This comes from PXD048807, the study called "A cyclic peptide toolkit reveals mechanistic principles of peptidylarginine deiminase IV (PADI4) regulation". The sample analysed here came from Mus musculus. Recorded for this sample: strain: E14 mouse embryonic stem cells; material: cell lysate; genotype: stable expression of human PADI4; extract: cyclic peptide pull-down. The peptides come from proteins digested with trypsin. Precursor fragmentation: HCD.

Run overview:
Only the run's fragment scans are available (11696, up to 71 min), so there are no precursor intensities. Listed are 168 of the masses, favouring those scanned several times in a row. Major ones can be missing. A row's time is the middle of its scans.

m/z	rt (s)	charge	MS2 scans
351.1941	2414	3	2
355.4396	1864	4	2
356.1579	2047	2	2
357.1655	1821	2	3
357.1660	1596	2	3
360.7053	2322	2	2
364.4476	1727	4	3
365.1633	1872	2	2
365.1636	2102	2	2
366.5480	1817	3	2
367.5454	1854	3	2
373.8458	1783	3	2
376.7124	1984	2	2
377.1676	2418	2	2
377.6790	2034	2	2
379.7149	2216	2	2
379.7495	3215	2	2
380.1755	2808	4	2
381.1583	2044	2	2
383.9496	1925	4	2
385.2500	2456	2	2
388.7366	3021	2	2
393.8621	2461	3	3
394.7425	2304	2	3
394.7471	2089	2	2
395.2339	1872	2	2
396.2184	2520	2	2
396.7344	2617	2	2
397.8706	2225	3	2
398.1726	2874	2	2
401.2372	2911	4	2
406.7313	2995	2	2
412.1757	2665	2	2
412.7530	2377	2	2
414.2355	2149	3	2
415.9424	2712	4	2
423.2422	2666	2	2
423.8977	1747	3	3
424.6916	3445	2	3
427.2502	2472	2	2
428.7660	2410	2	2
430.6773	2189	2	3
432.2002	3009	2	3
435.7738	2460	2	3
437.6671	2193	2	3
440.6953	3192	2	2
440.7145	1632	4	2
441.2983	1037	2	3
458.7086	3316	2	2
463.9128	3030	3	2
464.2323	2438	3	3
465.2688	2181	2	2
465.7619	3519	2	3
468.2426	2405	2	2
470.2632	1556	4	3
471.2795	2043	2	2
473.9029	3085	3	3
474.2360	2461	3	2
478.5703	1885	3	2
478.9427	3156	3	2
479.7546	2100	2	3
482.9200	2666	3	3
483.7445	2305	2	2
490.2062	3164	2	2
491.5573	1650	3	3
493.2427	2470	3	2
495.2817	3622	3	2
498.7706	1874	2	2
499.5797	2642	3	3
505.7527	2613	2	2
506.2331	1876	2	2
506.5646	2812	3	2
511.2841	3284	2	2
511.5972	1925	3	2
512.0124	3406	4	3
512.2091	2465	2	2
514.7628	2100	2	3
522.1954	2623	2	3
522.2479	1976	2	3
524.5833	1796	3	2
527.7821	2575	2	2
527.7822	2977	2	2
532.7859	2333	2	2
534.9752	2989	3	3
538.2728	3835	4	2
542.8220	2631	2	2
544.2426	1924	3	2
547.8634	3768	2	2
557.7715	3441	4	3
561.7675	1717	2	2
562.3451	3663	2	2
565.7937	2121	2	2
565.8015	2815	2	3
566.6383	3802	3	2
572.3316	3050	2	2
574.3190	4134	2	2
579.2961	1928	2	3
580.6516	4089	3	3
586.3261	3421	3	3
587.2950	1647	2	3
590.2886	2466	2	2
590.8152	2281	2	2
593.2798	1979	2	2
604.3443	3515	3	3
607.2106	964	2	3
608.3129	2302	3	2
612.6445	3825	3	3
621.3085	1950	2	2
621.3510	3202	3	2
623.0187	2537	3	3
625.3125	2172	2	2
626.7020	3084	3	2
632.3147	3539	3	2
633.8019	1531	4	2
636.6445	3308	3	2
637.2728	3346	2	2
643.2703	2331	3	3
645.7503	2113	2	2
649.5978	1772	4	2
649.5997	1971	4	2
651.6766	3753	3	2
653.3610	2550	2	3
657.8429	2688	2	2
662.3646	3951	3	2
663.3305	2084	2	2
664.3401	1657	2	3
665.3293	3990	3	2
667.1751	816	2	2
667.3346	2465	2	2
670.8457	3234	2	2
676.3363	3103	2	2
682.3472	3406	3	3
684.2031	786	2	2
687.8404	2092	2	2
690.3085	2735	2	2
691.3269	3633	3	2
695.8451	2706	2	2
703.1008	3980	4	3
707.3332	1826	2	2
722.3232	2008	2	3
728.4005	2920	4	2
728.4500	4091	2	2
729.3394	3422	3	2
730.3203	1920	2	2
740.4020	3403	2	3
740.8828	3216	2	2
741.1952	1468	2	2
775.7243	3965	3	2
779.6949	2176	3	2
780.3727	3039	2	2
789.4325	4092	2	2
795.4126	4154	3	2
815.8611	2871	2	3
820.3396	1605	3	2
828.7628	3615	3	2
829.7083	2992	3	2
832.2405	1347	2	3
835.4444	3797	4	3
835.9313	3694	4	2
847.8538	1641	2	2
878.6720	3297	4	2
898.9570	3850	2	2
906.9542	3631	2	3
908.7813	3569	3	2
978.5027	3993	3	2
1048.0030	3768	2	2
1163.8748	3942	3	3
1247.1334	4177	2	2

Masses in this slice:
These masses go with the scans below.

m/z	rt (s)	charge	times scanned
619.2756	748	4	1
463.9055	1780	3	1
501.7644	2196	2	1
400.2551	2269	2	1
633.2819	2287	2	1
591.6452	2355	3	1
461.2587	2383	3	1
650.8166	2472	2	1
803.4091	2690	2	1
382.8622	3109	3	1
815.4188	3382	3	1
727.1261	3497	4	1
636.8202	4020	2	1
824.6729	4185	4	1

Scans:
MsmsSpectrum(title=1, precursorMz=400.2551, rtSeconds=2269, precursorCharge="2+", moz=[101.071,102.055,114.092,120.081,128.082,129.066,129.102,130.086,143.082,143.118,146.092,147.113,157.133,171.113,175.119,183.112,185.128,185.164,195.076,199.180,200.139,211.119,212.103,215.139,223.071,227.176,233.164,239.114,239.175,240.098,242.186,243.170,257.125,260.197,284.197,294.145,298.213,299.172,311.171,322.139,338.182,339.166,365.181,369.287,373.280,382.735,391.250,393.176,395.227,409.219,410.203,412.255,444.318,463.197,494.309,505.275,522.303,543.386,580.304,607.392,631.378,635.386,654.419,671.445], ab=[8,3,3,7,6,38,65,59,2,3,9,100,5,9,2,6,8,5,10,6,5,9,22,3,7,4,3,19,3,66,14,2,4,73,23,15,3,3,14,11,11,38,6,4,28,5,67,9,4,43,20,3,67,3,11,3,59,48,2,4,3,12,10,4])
Candidate peptides:
  QQVALLK (99%)
Matched peaks: y1 = 147.113, y2 = 260.197, y3 = 373.280, y4 = 444.318, y5 = 543.386, y6 = 671.445, b2 = 257.125, y1-H2O = 129.102, y1-NH3 = 130.086, y2-H2O = 242.186, y2-NH3 = 243.170, y6-NH3 = 654.419, b2-H2O = 239.114, b2-NH3 = 240.098, b3-H2O = 338.182, b3-NH3 = 339.166, b4-H2O = 409.219, b4-NH3 = 410.203, b5-H2O = 522.303, b6-H2O = 635.386, a1 = 101.071, prec-H2O 2+ = 391.250, internal VA-CO = 143.118, internal AL-CO = 157.133, internal VA = 171.113, internal AL = 185.128, internal LL-CO = 199.180, internal LL = 227.176, internal VAL = 284.197, internal ALL = 298.213, internal QVA = 299.172, internal QVAL = 412.255

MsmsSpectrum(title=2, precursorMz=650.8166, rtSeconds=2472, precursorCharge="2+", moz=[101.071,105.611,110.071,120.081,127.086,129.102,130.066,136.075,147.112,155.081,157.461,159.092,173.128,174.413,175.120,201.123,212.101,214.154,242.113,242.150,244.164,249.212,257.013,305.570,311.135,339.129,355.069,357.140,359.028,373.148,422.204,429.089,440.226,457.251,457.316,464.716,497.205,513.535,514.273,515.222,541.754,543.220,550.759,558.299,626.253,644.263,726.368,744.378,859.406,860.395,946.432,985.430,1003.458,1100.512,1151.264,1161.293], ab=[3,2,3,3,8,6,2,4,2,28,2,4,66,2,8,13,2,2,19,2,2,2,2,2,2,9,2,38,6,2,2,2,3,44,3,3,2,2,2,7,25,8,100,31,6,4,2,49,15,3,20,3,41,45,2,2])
Candidate peptides:
  TVPGSDWTPNAR (99%)
Matched peaks: y1 = 175.120, y4 = 457.251, y5 = 558.299, y6 = 744.378, y7 = 859.406, y8 = 946.432, y9 = 1003.458, y10 = 1100.512, y10 2+ = 550.759, b2 = 201.123, y4-NH3 = 440.226, y6-H2O = 726.368, y8-H2O 2+ = 464.716, y10-H2O 2+ = 541.754, a2 = 173.128, internal PG-CO = 127.086, internal PG = 155.081, internal PN = 212.101, internal PGS = 242.113, internal PGSD = 357.140, internal PGSDW = 543.220, internal PGSDWT = 644.263, W immonium = 159.092

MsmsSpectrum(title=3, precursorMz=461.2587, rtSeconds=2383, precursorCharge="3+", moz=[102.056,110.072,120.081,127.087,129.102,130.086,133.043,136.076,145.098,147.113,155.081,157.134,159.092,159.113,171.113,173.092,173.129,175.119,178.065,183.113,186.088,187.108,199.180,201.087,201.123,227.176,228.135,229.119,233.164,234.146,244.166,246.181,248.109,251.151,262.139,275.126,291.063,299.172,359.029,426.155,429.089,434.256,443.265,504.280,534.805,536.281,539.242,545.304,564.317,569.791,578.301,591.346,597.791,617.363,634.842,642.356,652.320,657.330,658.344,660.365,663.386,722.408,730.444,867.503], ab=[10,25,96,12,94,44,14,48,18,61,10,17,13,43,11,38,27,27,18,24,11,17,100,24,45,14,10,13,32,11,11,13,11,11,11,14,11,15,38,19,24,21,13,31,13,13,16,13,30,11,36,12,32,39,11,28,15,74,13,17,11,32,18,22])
Candidate peptides:
  LIC(cam)QHIISGNVK (99%)
Matched peaks: y1 = 147.113, y2 = 246.181, y5 = 504.280, y6 = 617.363, y7 = 730.444, y8 = 867.503, y8 2+ = 434.256, y10 2+ = 578.301, y11 2+ = 634.842, b2 = 227.176, b5 = 652.320, y1-H2O = 129.102, y1-NH3 = 130.086, y10-NH3 2+ = 569.791, a2 = 199.180, internal C(cam)QH = 426.155, internal IC(cam)QH = 539.242, H immonium = 110.072, C(cam) immonium = 133.043

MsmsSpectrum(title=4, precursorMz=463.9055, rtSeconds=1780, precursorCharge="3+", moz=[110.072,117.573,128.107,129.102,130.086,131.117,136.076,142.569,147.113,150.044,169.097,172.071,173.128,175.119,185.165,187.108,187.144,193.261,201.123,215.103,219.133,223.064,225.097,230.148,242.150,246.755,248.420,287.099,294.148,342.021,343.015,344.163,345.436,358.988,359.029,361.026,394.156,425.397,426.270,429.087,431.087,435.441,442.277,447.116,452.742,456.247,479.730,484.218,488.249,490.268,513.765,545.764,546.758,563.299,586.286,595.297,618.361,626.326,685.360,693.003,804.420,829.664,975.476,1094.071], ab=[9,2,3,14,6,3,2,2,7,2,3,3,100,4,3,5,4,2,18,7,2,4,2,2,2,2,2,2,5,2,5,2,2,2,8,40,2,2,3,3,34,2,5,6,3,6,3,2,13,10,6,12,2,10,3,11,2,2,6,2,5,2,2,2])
Candidate peptides:
  SLVDGNGEKPVM(ox)K (99%)
Matched peaks: y1 = 147.113, y2 = 294.148, y4 = 490.268, y5 = 618.361, y7 = 804.420, y9 2+ = 488.249, y10 2+ = 545.764, y11 2+ = 595.297, b2 = 201.123, b6 = 586.286, y1-H2O = 129.102, y1-NH3 = 130.086, y2-CH4SO = 230.148, y4-CH4SO = 426.270, y9-CH4SO 2+ = 456.247, y9-NH3 2+ = 479.730, y10-CH4SO 2+ = 513.765, y11-CH4SO 2+ = 563.299, a2 = 173.128, internal GN = 172.071, internal VD-CO = 187.108, internal VD = 215.103, internal DGN = 287.099, internal PVM(ox) = 344.163

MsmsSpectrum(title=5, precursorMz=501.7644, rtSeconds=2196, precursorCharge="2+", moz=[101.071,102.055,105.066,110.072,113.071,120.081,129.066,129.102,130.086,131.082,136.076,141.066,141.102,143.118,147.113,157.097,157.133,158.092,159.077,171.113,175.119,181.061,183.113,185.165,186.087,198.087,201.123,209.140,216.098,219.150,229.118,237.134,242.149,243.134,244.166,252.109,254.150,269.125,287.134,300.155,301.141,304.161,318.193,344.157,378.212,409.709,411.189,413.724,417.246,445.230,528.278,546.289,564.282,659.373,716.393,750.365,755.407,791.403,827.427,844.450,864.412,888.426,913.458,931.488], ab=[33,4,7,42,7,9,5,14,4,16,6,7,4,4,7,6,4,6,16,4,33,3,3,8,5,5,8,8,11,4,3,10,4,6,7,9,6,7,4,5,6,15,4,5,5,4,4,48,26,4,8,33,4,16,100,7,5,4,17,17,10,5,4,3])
Candidate peptides:
  ASQGLELER (99%)
Matched peaks: y1 = 175.119, y2 = 304.161, y3 = 417.246, y4 = 546.289, y5 = 659.373, y6 = 716.393, y7 = 844.450, y8 = 931.488, b2 = 159.077, b3 = 287.134, b4 = 344.157, y1-NH3 = 158.092, y4-H2O = 528.278, y7-NH3 = 827.427, y7-H2O 2+ = 413.724, b2-H2O = 141.066, b3-H2O = 269.125, a2 = 131.082, internal GL-CO = 143.118, internal GL = 171.113, internal QG = 186.087, internal SQ-H2O = 198.087, internal SQ = 216.098, internal LE = 243.134, internal GLE = 300.155, Q immonium = 101.071, E immonium = 102.055

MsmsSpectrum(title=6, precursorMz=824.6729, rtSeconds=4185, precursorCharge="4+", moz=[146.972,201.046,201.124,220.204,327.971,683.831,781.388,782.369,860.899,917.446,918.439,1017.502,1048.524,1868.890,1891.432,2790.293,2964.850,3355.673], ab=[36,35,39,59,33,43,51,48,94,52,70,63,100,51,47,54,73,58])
Candidate peptides:
  DISTNHLPGLLTSLLGLRPEC(cam)EQSALEGM(ox)K (60%)
Matched peaks: y15 2+ = 860.899, y16 2+ = 917.446, y18 2+ = 1017.502, b7 = 781.388, b10 = 1048.524, b9-NH3 = 918.439, a2 = 201.124

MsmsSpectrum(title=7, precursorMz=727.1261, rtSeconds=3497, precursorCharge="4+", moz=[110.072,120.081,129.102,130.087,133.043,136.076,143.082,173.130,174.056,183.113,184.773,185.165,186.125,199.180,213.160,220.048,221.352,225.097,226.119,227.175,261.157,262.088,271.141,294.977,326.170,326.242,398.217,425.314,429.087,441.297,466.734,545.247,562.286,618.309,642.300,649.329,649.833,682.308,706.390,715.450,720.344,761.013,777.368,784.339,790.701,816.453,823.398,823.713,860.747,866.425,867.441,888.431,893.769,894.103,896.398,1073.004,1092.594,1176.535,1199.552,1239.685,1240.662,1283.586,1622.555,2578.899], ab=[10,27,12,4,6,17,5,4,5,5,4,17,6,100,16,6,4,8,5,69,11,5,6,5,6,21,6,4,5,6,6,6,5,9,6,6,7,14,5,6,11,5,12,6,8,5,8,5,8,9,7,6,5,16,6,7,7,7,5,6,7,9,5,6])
Candidate peptides:
  ILVLVSHSQDFLNGVC(cam)TNIIHM(ox)HNK (99%)
Matched peaks: y2 = 261.157, y3 = 398.217, y4 = 545.247, y5 = 682.308, y9 2+ = 562.286, y10 = 1283.586, y10 2+ = 642.300, y12 2+ = 720.344, y13 2+ = 777.368, y19 3+ = 761.013, y22 3+ = 860.747, y23 3+ = 893.769, b2 = 227.175, b3 = 326.242, b10 = 1092.594, b11 = 1239.685, y1-H2O = 129.102, y1-NH3 = 130.087, y5-CH4SO = 618.309, a2 = 199.180, internal LV-CO = 185.165, internal LV = 213.160, internal SH = 225.097, internal NGV = 271.141, H immonium = 110.072, F immonium = 120.081, C(cam) immonium = 133.043, y23 3+ M+1 = 894.103

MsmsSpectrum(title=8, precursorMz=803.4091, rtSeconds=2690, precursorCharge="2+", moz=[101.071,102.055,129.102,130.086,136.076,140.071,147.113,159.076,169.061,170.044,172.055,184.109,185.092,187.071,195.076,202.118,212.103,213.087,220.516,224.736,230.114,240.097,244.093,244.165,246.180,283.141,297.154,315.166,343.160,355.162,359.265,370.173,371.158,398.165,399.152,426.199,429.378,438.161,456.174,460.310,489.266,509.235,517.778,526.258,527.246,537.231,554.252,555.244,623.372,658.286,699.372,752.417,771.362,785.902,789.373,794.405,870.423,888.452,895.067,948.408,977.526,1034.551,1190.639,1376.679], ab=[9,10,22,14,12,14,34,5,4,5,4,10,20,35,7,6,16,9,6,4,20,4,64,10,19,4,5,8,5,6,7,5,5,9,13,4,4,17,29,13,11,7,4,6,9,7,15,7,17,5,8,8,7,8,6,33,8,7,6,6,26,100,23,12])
Candidate peptides:
  QTGEGVGPQEYTLVK (99%)
Matched peaks: y1 = 147.113, y2 = 246.180, y3 = 359.265, y4 = 460.310, y5 = 623.372, y6 = 752.417, y8 = 977.526, y8 2+ = 489.266, y9 = 1034.551, y9 2+ = 517.778, y11 = 1190.639, b2 = 230.114, y1-H2O = 129.102, y1-NH3 = 130.086, b2-H2O = 212.103, b2-NH3 = 213.087, b4-H2O = 398.165, b4-NH3 = 399.152, b5-NH3 = 456.174, b6-H2O = 554.252, b6-NH3 = 555.244, a1 = 101.071, a2 = 202.118, prec-H2O 2+ = 794.405, internal TG = 159.076, internal GE-H2O = 169.061, internal GE = 187.071, internal GEG = 244.093, internal GPQ = 283.141, internal GEGV = 343.160, internal PQE = 355.162, E immonium = 102.055, Y immonium = 136.076

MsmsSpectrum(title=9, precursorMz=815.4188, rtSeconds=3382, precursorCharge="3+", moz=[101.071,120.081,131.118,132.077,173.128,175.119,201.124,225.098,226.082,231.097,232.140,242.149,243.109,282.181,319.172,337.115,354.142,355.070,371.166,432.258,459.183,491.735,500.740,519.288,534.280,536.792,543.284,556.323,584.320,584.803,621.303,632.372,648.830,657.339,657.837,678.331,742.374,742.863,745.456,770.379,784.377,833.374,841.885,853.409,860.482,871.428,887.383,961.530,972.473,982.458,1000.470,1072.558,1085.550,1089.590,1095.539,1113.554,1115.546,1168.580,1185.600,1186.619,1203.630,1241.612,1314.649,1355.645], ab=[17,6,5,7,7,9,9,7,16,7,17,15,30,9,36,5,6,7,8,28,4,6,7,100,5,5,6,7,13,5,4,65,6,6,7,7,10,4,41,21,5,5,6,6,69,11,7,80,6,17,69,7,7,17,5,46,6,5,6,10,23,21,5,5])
Candidate peptides:
  LSVFHGETEIQNQTDLLSLSGR (99%)
Matched peaks: y1 = 175.119, y2 = 232.140, y3 = 319.172, y4 = 432.258, y5 = 519.288, y6 = 632.372, y7 = 745.456, y8 = 860.482, y9 = 961.530, y10 = 1089.590, y11 = 1203.630, b2 = 201.124, b5 = 584.320, b7 = 770.379, b8 = 871.428, b9 = 1000.470, b9 2+ = 500.740, b10 = 1113.554, b11 = 1241.612, b11 2+ = 621.303, b12 = 1355.645, b12 2+ = 678.331, y10-NH3 = 1072.558, y10-NH3 2+ = 536.792, y11-NH3 = 1186.619, y12-NH3 = 1314.649, y12-H2O 2+ = 657.339, y12-NH3 2+ = 657.837, b3-H2O = 282.181, b8-H2O = 853.409, b9-H2O = 982.458, b9-H2O 2+ = 491.735, b10-H2O = 1095.539, b14-NH3 2+ = 784.377, b15-NH3 2+ = 841.885, a2 = 173.128, a5 = 556.323, a9 = 972.473, internal ET = 231.097, internal IQ = 242.149, internal QN = 243.109, internal QNQ = 371.166, internal NQTD = 459.183, Q immonium = 101.071, F immonium = 120.081

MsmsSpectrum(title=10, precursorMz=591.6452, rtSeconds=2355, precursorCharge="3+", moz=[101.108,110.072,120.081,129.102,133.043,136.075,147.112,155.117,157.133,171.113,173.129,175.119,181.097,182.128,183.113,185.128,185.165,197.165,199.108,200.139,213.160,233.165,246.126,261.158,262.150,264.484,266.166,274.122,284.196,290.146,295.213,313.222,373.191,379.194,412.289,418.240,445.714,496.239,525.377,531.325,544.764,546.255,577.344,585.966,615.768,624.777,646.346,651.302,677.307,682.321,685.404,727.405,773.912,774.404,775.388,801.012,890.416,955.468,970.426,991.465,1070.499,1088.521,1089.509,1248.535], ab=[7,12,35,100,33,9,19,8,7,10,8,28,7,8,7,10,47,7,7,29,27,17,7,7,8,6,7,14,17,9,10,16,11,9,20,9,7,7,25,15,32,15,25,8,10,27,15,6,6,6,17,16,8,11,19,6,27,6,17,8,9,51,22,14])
Candidate peptides:
  KAIVIC(cam)PTDEDLKDR (99%)
Matched peaks: y1 = 175.119, y2 = 290.146, y3 = 418.240, y4 = 531.325, y4 2+ = 266.166, y5 = 646.346, y6 = 775.388, y7 = 890.416, y7 2+ = 445.714, y8 = 991.465, y8 2+ = 496.239, y9 = 1088.521, y9 2+ = 544.764, y10 = 1248.535, y10 2+ = 624.777, b2 = 200.139, b3 = 313.222, b4 = 412.289, b5 = 525.377, b6 = 685.404, y6-H2O 2+ = 379.194, y9-H2O = 1070.499, y10-H2O 2+ = 615.768, b2-H2O = 182.128, b2-NH3 = 183.113, b3-H2O = 295.213, a1 = 101.108, prec-NH3 3+ = 585.966, internal AI-CO = 157.133, internal PT-CO = 171.113, internal PT-H2O = 181.097, internal AI = 185.128, internal IV-CO = 185.165, internal PT = 199.108, internal IV = 213.160, internal IC(cam)-CO = 246.126, internal IC(cam) = 274.122, internal AIV = 284.196, internal VIC(cam) = 373.191, C(cam) immonium = 133.043

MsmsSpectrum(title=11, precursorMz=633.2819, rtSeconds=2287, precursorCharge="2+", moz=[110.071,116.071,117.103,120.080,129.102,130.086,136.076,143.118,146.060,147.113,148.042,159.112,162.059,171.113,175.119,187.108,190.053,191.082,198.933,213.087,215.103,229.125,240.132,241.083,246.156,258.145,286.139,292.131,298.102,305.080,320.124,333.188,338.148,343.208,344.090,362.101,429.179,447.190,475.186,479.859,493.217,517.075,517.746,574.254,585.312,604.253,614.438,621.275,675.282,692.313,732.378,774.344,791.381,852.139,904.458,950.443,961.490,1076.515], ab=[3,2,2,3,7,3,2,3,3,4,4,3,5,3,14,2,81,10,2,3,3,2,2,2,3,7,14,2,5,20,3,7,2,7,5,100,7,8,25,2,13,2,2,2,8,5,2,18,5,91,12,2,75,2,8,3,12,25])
Candidate peptides:
  (ac)-M(ox)DGLVAQC(cam)SAR (99%)
Matched peaks: y1 = 175.119, y2 = 246.156, y3 = 333.188, y4 = 493.217, y5 = 621.275, y6 = 692.313, y7 = 791.381, y8 = 904.458, y9 = 961.490, y10 = 1076.515, b1 = 190.053, b2 = 305.080, b3 = 362.101, b4 = 475.186, b5 = 574.254, y5-NH3 = 604.253, y6-NH3 = 675.282, y6-NH3 2+ = 338.148, b2-CH4SO = 241.083, b3-CH4SO = 298.102, b3-H2O = 344.090, a1 = 162.059, a4 = 447.190, internal GL-CO = 143.118, internal GL = 171.113, internal DGL = 286.139

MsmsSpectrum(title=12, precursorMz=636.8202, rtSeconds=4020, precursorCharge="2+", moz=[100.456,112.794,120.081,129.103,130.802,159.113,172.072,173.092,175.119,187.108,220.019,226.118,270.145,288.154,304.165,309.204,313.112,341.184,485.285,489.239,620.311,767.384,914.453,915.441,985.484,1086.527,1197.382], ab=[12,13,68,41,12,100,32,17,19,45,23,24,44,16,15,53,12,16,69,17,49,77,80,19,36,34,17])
Candidate peptides:
  SVTAFFNW(diox)LR (85%)
Matched peaks: y1 = 175.119, y4 = 620.311, y6 = 914.453, y7 = 985.484, y8 = 1086.527, b2 = 187.108, b3 = 288.154, b7 = 767.384, y3-NH3 = 489.239, b3-H2O = 270.145, b4-H2O = 341.184, a2 = 159.113, internal TA = 173.092, F immonium = 120.081

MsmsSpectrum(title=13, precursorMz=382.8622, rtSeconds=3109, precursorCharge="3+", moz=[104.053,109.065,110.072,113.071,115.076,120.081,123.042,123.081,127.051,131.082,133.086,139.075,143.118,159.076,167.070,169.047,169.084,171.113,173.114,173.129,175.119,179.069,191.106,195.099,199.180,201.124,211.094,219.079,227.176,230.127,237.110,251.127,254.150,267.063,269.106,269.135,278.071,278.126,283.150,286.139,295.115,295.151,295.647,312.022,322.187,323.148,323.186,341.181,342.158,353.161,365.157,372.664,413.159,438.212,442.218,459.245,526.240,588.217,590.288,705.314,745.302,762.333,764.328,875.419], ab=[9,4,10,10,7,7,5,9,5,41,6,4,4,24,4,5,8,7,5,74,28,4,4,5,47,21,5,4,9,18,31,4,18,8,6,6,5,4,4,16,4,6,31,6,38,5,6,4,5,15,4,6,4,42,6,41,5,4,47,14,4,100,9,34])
Candidate peptides:
  ASLLGDMHFR (99%)
Matched peaks: y1 = 175.119, y2 = 322.187, y3 = 459.245, y3 2+ = 230.127, y4 = 590.288, y4 2+ = 295.647, y5 = 705.314, y5 2+ = 353.161, y6 = 762.333, y7 = 875.419, y7 2+ = 438.212, b2 = 159.076, y3-NH3 = 442.218, y6-NH3 = 745.302, y6-H2O 2+ = 372.664, b3-H2O = 254.150, a2 = 131.082, internal LG-CO = 143.118, internal LG = 171.113, internal SL-CO = 173.129, internal LL-CO = 199.180, internal SL = 201.124, internal LL = 227.176, internal MH = 269.106, internal LGD = 286.139, M immonium = 104.053, H immonium = 110.072, F immonium = 120.081

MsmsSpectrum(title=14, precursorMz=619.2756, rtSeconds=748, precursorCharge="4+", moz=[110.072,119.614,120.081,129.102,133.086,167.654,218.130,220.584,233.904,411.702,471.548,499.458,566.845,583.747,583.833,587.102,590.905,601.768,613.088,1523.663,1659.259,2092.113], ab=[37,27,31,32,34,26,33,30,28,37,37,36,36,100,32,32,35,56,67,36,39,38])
Candidate peptides: no reliable match

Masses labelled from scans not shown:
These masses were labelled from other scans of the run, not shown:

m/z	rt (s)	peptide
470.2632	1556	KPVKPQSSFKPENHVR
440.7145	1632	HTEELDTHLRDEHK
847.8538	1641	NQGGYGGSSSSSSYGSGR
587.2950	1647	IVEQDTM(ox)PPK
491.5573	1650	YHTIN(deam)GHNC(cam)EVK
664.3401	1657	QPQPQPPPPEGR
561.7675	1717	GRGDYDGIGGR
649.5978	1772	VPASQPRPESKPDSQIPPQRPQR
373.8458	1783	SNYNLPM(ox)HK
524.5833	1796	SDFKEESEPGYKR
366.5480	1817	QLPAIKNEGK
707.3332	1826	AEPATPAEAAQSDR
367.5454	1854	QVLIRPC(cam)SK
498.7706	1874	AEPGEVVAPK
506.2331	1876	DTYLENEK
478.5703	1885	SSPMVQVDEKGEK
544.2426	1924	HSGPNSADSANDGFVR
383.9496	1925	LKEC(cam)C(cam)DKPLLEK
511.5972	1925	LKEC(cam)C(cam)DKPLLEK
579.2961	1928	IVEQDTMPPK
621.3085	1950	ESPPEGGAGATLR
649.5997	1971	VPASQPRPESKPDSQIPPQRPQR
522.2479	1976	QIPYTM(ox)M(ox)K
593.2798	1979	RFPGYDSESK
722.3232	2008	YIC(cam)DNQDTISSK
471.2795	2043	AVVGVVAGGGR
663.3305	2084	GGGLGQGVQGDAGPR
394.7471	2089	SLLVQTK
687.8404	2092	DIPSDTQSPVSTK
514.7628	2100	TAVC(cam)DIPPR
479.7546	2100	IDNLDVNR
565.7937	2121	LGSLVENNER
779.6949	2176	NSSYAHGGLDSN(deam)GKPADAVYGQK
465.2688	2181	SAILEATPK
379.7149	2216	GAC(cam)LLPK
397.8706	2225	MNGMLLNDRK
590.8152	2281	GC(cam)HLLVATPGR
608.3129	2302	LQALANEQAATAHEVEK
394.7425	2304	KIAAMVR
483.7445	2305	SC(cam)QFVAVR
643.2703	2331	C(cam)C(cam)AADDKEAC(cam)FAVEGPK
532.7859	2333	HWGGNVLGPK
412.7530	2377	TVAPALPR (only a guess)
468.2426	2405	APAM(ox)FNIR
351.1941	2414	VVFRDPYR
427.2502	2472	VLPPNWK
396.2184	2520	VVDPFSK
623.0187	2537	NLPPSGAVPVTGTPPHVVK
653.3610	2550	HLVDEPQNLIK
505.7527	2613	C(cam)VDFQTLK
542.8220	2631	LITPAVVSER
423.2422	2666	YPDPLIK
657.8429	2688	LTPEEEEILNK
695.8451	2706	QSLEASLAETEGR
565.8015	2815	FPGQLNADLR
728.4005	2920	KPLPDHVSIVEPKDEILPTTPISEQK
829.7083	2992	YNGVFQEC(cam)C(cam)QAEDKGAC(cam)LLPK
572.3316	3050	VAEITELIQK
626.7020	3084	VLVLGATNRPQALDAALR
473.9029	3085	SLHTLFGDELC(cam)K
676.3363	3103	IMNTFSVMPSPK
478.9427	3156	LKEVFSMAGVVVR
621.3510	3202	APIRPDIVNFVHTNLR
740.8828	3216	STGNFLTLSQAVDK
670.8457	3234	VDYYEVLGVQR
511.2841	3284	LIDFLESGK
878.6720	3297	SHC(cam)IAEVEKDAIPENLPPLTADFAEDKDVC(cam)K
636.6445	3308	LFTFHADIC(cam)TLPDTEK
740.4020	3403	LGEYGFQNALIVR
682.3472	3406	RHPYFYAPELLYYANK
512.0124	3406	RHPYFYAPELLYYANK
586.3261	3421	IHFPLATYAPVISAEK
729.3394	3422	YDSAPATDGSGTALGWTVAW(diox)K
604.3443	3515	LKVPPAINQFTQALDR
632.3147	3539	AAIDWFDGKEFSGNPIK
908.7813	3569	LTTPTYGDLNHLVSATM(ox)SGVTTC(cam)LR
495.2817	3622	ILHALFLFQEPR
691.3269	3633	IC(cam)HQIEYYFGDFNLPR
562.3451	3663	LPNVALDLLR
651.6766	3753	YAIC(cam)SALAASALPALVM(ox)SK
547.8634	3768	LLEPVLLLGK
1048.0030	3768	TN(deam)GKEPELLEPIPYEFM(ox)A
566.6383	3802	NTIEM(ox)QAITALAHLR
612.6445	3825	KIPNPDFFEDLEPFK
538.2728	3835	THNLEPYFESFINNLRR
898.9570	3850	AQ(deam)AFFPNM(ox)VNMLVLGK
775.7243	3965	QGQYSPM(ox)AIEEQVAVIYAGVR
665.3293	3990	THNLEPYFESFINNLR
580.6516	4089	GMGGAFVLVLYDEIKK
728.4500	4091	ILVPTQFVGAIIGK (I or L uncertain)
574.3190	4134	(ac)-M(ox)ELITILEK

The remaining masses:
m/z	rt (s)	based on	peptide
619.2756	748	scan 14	not assigned
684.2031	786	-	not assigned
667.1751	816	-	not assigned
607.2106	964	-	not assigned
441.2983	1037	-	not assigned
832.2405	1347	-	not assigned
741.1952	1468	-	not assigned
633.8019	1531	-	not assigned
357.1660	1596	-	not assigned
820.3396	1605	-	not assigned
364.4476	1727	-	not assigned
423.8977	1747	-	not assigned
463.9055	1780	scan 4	SLVDGNGEKPVM(ox)K
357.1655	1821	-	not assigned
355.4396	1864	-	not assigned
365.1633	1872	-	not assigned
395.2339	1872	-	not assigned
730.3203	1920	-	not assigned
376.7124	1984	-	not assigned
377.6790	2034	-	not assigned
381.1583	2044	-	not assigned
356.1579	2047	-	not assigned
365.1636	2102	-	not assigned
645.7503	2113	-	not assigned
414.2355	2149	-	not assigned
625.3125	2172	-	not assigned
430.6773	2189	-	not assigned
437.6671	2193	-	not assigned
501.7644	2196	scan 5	ASQGLELER
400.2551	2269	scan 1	QQVALLK
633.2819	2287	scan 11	(ac)-M(ox)DGLVAQC(cam)SAR
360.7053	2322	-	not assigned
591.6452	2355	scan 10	KAIVIC(cam)PTDEDLKDR
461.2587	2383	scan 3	LIC(cam)QHIISGNVK
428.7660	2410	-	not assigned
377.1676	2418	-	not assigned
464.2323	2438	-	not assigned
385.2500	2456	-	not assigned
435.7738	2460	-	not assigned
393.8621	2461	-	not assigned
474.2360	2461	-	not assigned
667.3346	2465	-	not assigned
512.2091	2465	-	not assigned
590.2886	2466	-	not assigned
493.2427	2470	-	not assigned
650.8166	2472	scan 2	TVPGSDWTPNAR
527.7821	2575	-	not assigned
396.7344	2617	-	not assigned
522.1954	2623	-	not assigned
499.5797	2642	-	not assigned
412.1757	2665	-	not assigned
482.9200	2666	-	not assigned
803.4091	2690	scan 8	QTGEGVGPQEYTLVK
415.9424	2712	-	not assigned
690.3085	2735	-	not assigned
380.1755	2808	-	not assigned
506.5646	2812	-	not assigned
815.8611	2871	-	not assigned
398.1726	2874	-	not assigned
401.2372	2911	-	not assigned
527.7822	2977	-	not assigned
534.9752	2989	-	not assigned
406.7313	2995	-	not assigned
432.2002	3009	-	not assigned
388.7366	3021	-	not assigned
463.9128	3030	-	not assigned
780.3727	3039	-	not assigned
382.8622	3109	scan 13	ASLLGDMHFR
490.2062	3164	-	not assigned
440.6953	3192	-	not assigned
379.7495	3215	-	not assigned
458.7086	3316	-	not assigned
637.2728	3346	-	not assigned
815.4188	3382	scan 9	LSVFHGETEIQNQTDLLSLSGR
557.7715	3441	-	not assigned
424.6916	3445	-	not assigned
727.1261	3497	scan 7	ILVLVSHSQDFLNGVC(cam)TNIIHM(ox)HNK
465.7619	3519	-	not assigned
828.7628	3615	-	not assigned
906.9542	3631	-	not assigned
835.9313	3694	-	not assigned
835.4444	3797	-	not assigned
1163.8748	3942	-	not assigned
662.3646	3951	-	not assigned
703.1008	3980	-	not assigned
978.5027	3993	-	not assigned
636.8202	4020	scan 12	SVTAFFNW(diox)LR
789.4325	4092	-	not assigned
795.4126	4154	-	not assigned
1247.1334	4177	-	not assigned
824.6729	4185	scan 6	DISTNHLPGLLTSLLGLRPEC(cam)EQSALEGM(ox)K (uncertain)